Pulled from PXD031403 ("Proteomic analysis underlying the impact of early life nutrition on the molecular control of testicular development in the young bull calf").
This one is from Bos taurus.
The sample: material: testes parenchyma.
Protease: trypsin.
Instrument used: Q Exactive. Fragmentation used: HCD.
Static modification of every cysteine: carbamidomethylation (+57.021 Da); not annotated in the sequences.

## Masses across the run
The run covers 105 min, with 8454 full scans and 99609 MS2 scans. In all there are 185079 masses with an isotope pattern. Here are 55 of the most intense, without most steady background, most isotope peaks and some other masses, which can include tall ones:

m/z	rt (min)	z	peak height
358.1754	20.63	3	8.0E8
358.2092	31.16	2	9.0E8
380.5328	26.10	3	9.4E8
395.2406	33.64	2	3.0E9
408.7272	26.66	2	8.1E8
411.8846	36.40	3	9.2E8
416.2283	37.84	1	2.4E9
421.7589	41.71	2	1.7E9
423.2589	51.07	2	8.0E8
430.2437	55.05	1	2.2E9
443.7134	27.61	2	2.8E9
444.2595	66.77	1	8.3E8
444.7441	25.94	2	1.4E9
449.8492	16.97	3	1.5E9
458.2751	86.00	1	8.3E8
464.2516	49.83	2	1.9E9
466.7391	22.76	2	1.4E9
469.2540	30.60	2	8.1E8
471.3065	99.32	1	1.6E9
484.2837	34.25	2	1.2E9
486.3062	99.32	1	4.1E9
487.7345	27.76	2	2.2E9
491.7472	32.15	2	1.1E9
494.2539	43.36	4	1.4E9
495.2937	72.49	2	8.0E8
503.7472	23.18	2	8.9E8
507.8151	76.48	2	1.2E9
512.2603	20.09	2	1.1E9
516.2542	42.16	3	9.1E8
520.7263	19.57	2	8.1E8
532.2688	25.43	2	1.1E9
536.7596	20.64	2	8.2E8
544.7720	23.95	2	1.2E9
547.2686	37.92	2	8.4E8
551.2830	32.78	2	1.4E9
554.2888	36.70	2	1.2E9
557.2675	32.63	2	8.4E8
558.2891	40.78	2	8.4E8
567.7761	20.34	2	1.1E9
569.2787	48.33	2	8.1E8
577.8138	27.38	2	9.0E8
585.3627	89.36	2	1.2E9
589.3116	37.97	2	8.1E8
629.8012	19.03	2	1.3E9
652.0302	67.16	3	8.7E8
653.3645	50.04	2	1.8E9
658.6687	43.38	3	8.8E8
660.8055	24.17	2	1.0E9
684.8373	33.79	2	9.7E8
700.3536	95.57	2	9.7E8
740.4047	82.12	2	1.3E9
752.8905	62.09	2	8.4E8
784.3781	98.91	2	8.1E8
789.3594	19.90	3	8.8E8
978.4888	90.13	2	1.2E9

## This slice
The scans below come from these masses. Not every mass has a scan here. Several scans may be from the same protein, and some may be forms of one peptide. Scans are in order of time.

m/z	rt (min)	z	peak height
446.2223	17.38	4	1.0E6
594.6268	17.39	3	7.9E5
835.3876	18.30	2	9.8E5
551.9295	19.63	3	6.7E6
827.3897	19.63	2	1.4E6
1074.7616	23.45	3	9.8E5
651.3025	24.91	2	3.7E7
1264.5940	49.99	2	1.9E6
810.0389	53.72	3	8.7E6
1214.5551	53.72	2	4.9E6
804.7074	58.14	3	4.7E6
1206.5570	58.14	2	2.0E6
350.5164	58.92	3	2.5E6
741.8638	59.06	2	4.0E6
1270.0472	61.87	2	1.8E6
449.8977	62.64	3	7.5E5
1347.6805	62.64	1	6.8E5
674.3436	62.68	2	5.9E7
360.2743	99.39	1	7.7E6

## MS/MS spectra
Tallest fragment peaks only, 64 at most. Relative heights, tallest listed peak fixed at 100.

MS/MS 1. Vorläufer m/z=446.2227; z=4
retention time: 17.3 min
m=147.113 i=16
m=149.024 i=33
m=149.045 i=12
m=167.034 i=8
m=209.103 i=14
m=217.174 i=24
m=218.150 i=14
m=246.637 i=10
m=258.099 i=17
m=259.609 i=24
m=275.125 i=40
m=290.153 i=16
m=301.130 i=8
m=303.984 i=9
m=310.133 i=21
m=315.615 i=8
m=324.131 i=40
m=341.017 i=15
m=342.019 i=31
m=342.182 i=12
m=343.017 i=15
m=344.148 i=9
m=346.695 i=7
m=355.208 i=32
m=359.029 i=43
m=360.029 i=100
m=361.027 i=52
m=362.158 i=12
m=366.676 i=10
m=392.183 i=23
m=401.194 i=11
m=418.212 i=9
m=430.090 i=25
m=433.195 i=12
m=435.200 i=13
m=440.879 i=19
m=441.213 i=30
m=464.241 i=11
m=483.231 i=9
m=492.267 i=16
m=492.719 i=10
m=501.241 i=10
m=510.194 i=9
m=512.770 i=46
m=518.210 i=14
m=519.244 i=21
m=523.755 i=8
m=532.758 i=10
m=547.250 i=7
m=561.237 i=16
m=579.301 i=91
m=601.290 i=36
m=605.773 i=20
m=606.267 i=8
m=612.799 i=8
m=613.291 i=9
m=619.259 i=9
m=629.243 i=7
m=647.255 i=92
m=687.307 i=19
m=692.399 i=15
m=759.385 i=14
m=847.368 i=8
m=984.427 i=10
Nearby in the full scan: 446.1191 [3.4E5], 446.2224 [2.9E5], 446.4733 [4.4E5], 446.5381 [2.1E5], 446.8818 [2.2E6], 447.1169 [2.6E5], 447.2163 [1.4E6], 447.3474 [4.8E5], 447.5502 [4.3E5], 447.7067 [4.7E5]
Top hit: REAGSEGAPPAPEEEKK
Confidence in the match: 0.90
From: Hypoxia up-regulated protein 1 (HYOU1, A0A3Q1MJM1)
Peak assignments: 147.113 -> y1 | 342.182 -> y9^3 | 464.241 -> y8^2 | 483.231 -> b5-18 | 501.241 -> b5 | 512.770 -> y9^2 | 687.307 -> b7 | 759.385 -> y6

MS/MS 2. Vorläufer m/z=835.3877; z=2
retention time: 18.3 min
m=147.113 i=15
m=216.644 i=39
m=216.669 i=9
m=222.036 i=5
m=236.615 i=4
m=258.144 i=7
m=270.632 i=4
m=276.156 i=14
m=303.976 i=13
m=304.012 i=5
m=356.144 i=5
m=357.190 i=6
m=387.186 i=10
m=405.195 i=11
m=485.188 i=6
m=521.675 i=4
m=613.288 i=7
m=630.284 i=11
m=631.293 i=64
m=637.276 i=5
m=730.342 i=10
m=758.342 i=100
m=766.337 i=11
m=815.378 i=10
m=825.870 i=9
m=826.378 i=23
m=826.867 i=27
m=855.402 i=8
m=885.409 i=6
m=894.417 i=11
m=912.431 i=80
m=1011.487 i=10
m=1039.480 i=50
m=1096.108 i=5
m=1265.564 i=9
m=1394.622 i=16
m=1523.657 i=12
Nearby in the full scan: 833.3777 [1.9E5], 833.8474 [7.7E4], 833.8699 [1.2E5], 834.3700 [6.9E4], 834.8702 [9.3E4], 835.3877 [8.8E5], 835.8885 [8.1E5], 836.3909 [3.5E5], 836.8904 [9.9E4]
Top hit: REAGSEGAPP[Oxidation]APEEEK
Confidence in the match: 0.70
From: Hypoxia up-regulated protein 1 (HYOU1, A0A3Q1MJM1), if the peptide is right
Peak assignments: 147.113 -> y1 | 258.144 -> y2-18 | 276.156 -> y2 | 356.144 -> internal PEE | 357.190 -> b3 | 387.186 -> y3-18 | 405.195 -> y3 | 485.188 -> internal PEEE | 613.288 -> y5-18 | 630.284 -> b6 | 631.293 -> y5 | 758.342 -> b8 | 815.378 -> y7 | 826.378 -> prec-18^2 | 826.867 -> prec-17^2 | 855.402 -> b9 | 894.417 -> y8-18 | 912.431 -> y8 | 1011.487 -> a11 | 1039.480 -> b11 | 1265.564 -> b13 | 1394.622 -> b14 | 1523.657 -> b15

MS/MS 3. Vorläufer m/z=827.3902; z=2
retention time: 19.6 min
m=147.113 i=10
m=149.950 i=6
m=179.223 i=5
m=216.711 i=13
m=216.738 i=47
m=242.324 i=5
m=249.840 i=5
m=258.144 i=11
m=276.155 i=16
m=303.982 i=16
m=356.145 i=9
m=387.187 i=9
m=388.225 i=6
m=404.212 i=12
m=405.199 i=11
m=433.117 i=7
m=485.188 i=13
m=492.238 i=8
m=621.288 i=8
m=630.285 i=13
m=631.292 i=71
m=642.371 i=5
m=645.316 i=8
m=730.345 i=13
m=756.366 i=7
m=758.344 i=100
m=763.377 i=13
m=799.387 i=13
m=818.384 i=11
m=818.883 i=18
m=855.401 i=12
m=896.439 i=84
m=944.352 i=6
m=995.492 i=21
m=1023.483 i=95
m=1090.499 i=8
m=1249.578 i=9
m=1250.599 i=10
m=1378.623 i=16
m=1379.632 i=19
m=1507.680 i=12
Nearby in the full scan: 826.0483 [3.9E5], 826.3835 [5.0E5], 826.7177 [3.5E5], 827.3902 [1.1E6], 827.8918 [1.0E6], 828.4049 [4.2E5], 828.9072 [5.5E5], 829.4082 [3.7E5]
Top hit: REAGSEGAPPAPEEEK
Confidence in the match: 0.90
From: Hypoxia up-regulated protein 1 (HYOU1, A0A3Q1MJM1)
Peak assignments: 147.113 -> y1 | 258.144 -> y2-18 | 276.155 -> y2 | 356.145 -> internal PEE | 387.187 -> y3-18 | 405.199 -> y3 | 485.188 -> internal PEEE | 621.288 -> internal PPAPEE | 630.285 -> b6 | 631.292 -> y5 | 730.345 -> a8 | 758.344 -> b8 | 799.387 -> y7 | 818.384 -> prec-18^2 | 818.883 -> prec-17^2 | 855.401 -> b9 | 896.439 -> y8 | 995.492 -> a11 | 1023.483 -> b11 | 1249.578 -> b13 | 1378.623 -> b14 | 1379.632 -> b14 isotope | 1507.680 -> b15

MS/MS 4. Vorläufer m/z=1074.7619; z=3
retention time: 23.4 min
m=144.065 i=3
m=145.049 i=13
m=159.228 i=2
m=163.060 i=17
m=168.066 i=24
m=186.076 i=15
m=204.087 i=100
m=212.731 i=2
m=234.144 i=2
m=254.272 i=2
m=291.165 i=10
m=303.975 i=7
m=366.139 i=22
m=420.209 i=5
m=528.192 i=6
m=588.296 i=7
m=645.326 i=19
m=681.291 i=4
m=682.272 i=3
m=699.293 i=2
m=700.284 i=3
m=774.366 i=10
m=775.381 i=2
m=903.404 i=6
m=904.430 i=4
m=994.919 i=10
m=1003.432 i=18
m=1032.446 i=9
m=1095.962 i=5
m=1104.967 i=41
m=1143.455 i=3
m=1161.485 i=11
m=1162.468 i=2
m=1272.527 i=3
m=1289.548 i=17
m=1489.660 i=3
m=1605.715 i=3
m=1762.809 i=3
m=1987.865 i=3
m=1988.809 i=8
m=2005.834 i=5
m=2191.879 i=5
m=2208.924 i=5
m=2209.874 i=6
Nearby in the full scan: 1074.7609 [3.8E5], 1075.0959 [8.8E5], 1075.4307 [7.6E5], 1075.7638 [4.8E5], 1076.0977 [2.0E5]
Top hit: EN[Glycan:HexNAc2Hex5]GTDTVQEEEEGPAEGSK
Confidence in the match: 0.90
From: Hypoxia up-regulated protein 1 (HYOU1, A0A3Q1MJM1)
Peak assignments: 144.065 -> ox HexNAc fragment | 168.066 -> ox HexNAc-2H2O | 186.076 -> ox HexNAc-H2O | 204.087 -> ox HexNAc | 234.144 -> y2 | 291.165 -> y3 | 366.139 -> ox HexHexNAc | 420.209 -> y4 | 528.192 -> ox Hex2HexNAc | 588.296 -> y6 | 699.293 -> b7-18 | 700.284 -> b7-17 | 774.366 -> y8 | 903.404 -> y9 | 1003.432 -> Y0^2 | 1032.446 -> y10 | 1104.967 -> Y1^2 | 1161.485 -> y11 | 1272.527 -> y12-17 | 1289.548 -> y12 | 1489.660 -> y14 | 2005.834 -> Y0 | 2208.924 -> Y1

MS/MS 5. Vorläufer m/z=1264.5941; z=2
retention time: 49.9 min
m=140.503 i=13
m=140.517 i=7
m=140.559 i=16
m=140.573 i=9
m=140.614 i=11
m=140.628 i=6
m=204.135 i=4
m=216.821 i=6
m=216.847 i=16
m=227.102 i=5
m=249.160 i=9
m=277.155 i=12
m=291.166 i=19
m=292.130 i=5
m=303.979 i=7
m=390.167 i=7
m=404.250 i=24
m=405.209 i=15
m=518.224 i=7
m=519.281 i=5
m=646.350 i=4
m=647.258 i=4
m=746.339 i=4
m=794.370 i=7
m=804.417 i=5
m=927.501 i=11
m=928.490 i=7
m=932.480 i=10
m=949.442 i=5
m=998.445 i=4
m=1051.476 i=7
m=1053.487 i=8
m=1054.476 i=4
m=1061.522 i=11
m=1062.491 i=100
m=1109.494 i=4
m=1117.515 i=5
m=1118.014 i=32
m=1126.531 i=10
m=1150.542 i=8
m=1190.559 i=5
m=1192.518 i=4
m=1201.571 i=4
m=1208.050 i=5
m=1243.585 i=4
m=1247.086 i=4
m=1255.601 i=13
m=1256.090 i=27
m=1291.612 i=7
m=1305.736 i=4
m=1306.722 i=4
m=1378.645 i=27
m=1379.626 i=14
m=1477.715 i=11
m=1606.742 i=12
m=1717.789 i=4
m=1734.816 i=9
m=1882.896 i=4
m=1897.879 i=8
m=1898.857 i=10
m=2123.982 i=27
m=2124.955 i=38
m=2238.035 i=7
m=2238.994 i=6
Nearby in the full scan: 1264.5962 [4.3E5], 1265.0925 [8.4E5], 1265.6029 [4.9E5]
Top hit: LYQPEYQEVSTEEQREDISGK
Confidence in the match: 0.99
From: Hypoxia up-regulated protein 1 (HYOU1, A0A3Q1MJM1)
Peak assignments: 204.135 -> y2 | 227.102 -> internal PE | 249.160 -> a2 | 277.155 -> b2 | 291.166 -> y3 | 292.130 -> internal YQ | 390.167 -> internal PEY | 404.250 -> y4 | 405.209 -> b3 | 518.224 -> internal YQPE | 519.281 -> y5 | 746.339 -> internal PEYQEV | 794.370 -> b6 | 804.417 -> y7 | 932.480 -> y8 | 949.442 -> y16^2 | 1051.476 -> b8 | 1053.487 -> y18-18^2 | 1061.522 -> y9 | 1062.491 -> y18^2 | 1117.515 -> y19-18^2 | 1118.014 -> y19-17^2 | 1150.542 -> b9 | 1190.559 -> y10 | 1208.050 -> y20^2 | 1256.090 -> prec-17^2 | 1291.612 -> y11 | 1378.645 -> y12 | 1477.715 -> y13 | 1606.742 -> y14 | 1717.789 -> y15-17 | 1734.816 -> y15 | 1897.879 -> y16 | 2123.982 -> y18 | 2124.955 -> b17 | 2238.035 -> b18

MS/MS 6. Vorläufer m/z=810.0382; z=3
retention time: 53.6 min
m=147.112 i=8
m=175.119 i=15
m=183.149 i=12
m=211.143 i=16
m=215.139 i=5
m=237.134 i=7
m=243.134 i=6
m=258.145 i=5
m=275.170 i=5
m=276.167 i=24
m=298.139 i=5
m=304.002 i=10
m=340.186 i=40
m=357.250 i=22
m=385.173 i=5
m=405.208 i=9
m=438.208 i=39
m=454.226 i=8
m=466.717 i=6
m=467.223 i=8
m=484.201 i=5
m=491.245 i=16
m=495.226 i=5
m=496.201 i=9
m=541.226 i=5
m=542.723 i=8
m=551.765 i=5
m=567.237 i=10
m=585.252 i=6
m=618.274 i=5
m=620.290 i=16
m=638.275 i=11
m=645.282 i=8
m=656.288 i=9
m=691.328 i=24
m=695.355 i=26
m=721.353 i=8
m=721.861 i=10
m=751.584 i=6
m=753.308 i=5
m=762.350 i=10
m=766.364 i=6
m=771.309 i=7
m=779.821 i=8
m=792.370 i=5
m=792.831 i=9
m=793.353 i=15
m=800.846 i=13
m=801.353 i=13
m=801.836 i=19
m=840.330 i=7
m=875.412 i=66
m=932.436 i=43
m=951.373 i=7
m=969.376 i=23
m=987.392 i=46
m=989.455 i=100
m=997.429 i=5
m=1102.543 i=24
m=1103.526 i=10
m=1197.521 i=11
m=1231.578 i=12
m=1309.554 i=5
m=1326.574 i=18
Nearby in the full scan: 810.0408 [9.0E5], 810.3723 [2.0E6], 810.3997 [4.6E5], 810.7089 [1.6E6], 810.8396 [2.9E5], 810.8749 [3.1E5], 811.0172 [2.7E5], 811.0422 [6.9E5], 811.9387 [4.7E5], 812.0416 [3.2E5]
Top hit: ETGPEAADSEPLELGGP[Oxidation]AAESEQK
Confidence in the match: 0.90
From: a variant or close relative of Hypoxia up-regulated protein 1 (HYOU1, A0A3Q1MJM1)
Peak assignments: 147.112 -> y1 | 183.149 -> internal PL-28 | 211.143 -> internal PL | 215.139 -> internal LE-28 | 243.134 -> internal LE | 258.145 -> y2-17 | 275.170 -> y2 | 298.139 -> internal PEA | 340.186 -> internal EPL | 385.173 -> b4 | 438.208 -> y8^2 | 466.717 -> y9^2 | 484.201 -> internal PEAAD | 491.245 -> y4 | 495.226 -> y10^2 | 496.201 -> b5-18 | 551.765 -> y11^2 | 567.237 -> b6-18 | 585.252 -> b6 | 620.290 -> y5 | 638.275 -> b7-18 | 656.288 -> b7 | 691.328 -> y6 | 721.353 -> y14^2 | 721.861 -> y14^2 isotope | 753.308 -> b8-18 | 762.350 -> y7 | 771.309 -> b8 | 840.330 -> b9-18 | 875.412 -> y8 | 932.436 -> y9 | 969.376 -> b10-18 | 987.392 -> b10 | 989.455 -> y10 | 1102.543 -> y11 | 1197.521 -> b12 | 1231.578 -> y12 | 1326.574 -> b13

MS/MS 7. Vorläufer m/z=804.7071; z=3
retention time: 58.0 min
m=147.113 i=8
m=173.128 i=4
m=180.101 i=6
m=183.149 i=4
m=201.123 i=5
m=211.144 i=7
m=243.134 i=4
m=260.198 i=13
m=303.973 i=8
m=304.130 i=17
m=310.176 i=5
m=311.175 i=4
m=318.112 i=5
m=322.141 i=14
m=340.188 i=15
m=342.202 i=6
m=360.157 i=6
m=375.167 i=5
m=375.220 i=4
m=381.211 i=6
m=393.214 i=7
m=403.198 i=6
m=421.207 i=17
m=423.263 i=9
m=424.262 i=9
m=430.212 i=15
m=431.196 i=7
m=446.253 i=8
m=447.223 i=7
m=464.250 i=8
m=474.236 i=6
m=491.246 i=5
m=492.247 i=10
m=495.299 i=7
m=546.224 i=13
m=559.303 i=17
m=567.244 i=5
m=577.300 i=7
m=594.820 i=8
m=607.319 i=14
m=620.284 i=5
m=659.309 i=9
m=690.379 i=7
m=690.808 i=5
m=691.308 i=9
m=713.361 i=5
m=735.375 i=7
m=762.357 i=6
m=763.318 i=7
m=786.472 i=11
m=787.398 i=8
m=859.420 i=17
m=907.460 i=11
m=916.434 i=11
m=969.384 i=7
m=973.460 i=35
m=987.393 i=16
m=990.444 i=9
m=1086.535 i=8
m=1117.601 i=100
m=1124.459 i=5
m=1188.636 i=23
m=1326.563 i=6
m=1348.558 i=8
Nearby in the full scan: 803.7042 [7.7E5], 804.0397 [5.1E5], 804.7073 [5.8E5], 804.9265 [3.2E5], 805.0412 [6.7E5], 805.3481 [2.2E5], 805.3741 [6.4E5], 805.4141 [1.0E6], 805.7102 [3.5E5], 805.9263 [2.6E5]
Relative to scan 6, the neutral mass is about 15.99 Da lighter. The peaks in common include that scan's b10, b13, y1, y4, y5 and y7. Moved by the same mass, divided by the ion's charge: scan 6's y8 to 859.420, y8^2 to 430.212, y9 to 916.434, y10 to 973.460, y11 to 1086.535.
Top hit: ETGPEAADSEPLELGGPAAESEQK
Confidence in the match: 0.90
From: a variant or close relative of Hypoxia up-regulated protein 1 (HYOU1, A0A3Q1MJM1)
Peak assignments: 147.113 -> y1 | 340.188 -> internal EPL | 421.207 -> y8-18^2 | 430.212 -> y8^2 | 491.246 -> y4 | 567.244 -> b6-18 | 620.284 -> y5 | 713.361 -> y14^2 | 762.357 -> y7 | 859.420 -> y8 | 916.434 -> y9 | 969.384 -> b10-18 | 973.460 -> y10 | 987.393 -> b10 | 1086.535 -> y11 | 1326.563 -> b13

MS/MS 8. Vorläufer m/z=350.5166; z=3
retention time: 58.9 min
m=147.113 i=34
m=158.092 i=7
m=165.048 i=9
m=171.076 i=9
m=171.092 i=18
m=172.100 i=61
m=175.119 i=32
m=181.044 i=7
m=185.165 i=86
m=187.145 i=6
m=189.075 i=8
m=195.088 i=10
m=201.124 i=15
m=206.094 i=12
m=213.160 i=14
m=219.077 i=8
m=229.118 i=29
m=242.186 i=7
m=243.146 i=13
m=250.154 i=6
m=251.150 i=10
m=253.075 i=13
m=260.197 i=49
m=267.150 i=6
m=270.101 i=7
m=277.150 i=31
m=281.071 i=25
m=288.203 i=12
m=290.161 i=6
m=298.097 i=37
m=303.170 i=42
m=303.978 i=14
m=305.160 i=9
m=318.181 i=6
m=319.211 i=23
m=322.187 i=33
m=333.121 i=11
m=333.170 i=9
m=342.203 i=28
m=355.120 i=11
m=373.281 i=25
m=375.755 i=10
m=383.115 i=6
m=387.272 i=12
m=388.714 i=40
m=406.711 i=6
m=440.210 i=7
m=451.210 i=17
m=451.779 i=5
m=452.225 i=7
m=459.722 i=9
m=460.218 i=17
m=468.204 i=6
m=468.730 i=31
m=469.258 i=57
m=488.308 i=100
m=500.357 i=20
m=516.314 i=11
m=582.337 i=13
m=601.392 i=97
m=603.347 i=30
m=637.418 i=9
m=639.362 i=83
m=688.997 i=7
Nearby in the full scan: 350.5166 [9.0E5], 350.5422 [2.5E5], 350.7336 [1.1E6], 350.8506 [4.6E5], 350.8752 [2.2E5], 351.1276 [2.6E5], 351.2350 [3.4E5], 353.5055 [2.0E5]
Top hit: LCHGLFFR
Confidence in the match: 0.99
From: Hypoxia up-regulated protein 1 (HYOU1, A0A3Q1MJM1)
Peak assignments: 158.092 -> y1-17 | 175.119 -> y1 | 206.094 -> b3^2 | 305.160 -> y2-17 | 318.181 -> internal GLF | 322.187 -> y2 | 355.120 -> internal CHG | 388.714 -> y6^2 | 440.210 -> a4 | 452.225 -> y3-17 | 460.218 -> y7-17^2 | 468.204 -> b4 | 468.730 -> y7^2 | 469.258 -> y3 | 582.337 -> y4 | 639.362 -> y5

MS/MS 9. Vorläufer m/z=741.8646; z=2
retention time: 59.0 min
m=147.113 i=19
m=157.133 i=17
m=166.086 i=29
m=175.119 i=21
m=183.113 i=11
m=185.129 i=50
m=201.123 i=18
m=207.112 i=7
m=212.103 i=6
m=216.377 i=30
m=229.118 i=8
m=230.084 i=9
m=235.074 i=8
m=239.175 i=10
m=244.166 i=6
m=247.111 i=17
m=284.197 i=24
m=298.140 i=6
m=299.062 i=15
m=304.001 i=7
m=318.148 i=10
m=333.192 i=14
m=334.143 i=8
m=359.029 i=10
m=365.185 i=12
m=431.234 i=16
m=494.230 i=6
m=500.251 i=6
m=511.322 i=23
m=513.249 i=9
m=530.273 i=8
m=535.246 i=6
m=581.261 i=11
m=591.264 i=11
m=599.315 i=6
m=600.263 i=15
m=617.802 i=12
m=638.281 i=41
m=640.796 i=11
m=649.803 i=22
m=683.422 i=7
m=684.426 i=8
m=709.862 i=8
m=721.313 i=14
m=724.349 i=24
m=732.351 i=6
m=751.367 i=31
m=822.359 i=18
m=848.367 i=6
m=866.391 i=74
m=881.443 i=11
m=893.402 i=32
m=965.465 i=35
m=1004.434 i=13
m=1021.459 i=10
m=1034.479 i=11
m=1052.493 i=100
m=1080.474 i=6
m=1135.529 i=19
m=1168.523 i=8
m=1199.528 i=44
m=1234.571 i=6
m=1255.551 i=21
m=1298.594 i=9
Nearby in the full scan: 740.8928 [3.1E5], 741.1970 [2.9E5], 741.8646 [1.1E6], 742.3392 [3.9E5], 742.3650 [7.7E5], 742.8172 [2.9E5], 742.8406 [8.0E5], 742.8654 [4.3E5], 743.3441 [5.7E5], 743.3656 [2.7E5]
Top hit: LAVM[Oxidation]SVDLGSESMK
Confidence in the match: 0.99
From: Hypoxia up-regulated protein 1 (HYOU1, A0A3Q1MJM1)
Peak assignments: 147.113 -> y1 | 157.133 -> a2 | 185.129 -> b2 | 201.123 -> internal DL-28 | 229.118 -> internal DL | 235.074 -> internal M[Oxidation]S | 247.111 -> internal VM[Oxidation] | 284.197 -> b3 | 318.148 -> internal AVM[Oxidation] | 334.143 -> internal VM[Oxidation]S | 365.185 -> y3 | 431.234 -> b4 | 494.230 -> y4 | 500.251 -> b5-18 | 581.261 -> y5 | 591.264 -> y11-18^2 | 600.263 -> y11^2 | 617.802 -> y12-64^2 | 638.281 -> y6 | 640.796 -> y12-18^2 | 649.803 -> y12^2 | 709.862 -> prec-64^2 | 751.367 -> y7 | 866.391 -> y8 | 965.465 -> y9 | 1034.479 -> y10-18 | 1052.493 -> y10 | 1135.529 -> y11-64 | 1199.528 -> y11 | 1298.594 -> y12

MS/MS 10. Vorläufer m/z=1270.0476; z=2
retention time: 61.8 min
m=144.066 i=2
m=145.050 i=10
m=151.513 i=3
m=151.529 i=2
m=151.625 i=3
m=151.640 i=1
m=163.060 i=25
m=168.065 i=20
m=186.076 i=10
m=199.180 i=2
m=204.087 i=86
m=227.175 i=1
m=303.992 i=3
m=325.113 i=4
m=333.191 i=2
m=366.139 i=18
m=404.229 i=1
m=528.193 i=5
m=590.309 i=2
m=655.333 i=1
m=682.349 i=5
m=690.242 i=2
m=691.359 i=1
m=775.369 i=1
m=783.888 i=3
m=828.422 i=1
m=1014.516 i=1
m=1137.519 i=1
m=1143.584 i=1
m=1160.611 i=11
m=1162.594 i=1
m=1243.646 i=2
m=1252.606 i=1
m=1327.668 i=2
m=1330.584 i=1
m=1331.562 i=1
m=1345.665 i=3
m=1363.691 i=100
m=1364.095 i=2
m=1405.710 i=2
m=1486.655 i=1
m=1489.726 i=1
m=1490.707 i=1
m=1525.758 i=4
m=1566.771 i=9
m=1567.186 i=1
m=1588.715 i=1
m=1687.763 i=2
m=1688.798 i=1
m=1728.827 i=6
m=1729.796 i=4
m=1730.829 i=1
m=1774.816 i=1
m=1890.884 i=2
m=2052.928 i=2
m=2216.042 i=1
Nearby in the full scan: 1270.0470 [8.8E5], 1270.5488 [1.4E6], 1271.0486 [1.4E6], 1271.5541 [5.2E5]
Top hit: IIN[Glycan:HexNAc2Hex6]ETWAWK
Confidence in the match: 0.90
From: Hypoxia up-regulated protein 1 (HYOU1, A0A3Q1MJM1)
Peak assignments: 144.066 -> ox HexNAc fragment | 168.065 -> ox HexNAc-2H2O | 186.076 -> ox HexNAc-H2O | 199.180 -> a2 | 204.087 -> ox HexNAc | 227.175 -> b2 | 333.191 -> y2 | 366.139 -> ox HexHexNAc | 404.229 -> y3 | 528.193 -> ox Hex2HexNAc | 590.309 -> y4 | 682.349 -> Y1^2 | 691.359 -> y5 | 783.888 -> Y2^2 | 828.422 -> b7 | 1014.516 -> b8 | 1160.611 -> Y0 | 1363.691 -> Y1 | 1566.771 -> Y2 | 1728.827 -> Y3 | 1890.884 -> Y4 | 2052.928 -> Y5

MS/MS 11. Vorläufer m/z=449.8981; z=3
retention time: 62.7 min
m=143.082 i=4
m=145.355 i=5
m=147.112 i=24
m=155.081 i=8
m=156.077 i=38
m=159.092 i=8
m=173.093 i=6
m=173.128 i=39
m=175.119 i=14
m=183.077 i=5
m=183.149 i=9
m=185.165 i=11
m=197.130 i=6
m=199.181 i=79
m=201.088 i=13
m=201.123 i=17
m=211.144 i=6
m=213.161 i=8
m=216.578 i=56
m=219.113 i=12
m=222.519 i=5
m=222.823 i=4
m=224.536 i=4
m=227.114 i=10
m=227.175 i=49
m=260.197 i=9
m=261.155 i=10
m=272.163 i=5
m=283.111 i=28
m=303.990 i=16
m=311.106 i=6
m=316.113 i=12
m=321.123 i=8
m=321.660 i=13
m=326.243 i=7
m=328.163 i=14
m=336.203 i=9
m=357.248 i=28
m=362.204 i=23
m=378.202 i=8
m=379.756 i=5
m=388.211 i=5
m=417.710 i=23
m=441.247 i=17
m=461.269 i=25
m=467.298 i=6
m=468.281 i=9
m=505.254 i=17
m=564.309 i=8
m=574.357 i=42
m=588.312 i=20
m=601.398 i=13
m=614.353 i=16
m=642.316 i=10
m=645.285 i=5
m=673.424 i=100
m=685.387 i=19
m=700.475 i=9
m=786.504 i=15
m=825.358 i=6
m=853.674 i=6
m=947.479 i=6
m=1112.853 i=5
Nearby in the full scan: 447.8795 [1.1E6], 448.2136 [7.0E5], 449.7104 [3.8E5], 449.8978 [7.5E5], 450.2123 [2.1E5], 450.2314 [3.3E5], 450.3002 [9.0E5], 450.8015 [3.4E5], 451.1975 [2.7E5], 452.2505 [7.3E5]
Top hit: SLAEDFAEQPIK
Confidence in the match: 0.99
From: Hypoxia up-regulated protein 1 (HYOU1, A0A3Q1MJM1)
Peak assignments: 147.112 -> y1 | 173.128 -> a2 | 201.123 -> b2 | 260.197 -> y2 | 272.163 -> b3 | 357.248 -> y3 | 467.298 -> y4-18 | 468.281 -> y4-17 | 614.353 -> y5 | 645.285 -> b6-18 | 685.387 -> y6 | 947.479 -> y8

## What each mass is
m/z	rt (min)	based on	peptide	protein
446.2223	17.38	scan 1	REAGSEGAPPAPEEEKK	HYOU1
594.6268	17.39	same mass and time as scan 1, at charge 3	REAGSEGAPPAPEEEKK	HYOU1
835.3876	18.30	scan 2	REAGSEGAPP[Oxidation]APEEEK (uncertain)	HYOU1, if the peptide is right
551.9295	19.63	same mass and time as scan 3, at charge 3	REAGSEGAPPAPEEEK	HYOU1
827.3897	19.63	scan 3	REAGSEGAPPAPEEEK	HYOU1
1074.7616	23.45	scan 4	EN[Glycan:HexNAc2Hex5]GTDTVQEEEEGPAEGSK	HYOU1
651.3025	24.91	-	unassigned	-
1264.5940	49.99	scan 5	LYQPEYQEVSTEEQREDISGK	HYOU1
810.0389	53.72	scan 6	ETGPEAADSEPLELGGP[Oxidation]AAESEQK	a variant or close relative of HYOU1
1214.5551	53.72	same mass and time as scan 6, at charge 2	ETGPEAADSEPLELGGP[Oxidation]AAESEQK	a variant or close relative of HYOU1
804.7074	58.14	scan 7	ETGPEAADSEPLELGGPAAESEQK	a variant or close relative of HYOU1
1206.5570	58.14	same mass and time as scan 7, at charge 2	ETGPEAADSEPLELGGPAAESEQK	a variant or close relative of HYOU1
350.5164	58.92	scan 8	LCHGLFFR	HYOU1
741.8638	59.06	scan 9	LAVM[Oxidation]SVDLGSESMK	HYOU1
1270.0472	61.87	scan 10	IIN[Glycan:HexNAc2Hex6]ETWAWK	HYOU1
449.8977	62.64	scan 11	SLAEDFAEQPIK	HYOU1
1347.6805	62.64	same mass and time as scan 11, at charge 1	SLAEDFAEQPIK	HYOU1
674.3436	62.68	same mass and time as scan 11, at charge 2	SLAEDFAEQPIK	HYOU1
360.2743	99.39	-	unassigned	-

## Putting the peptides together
- Scans 1, 3, 4, 5, 6, 7, 8, 9, 10 and 11: 9 peptides of Hypoxia up-regulated protein 1 (HYOU1, A0A3Q1MJM1) or of its close relatives. Scan 2 may belong here too.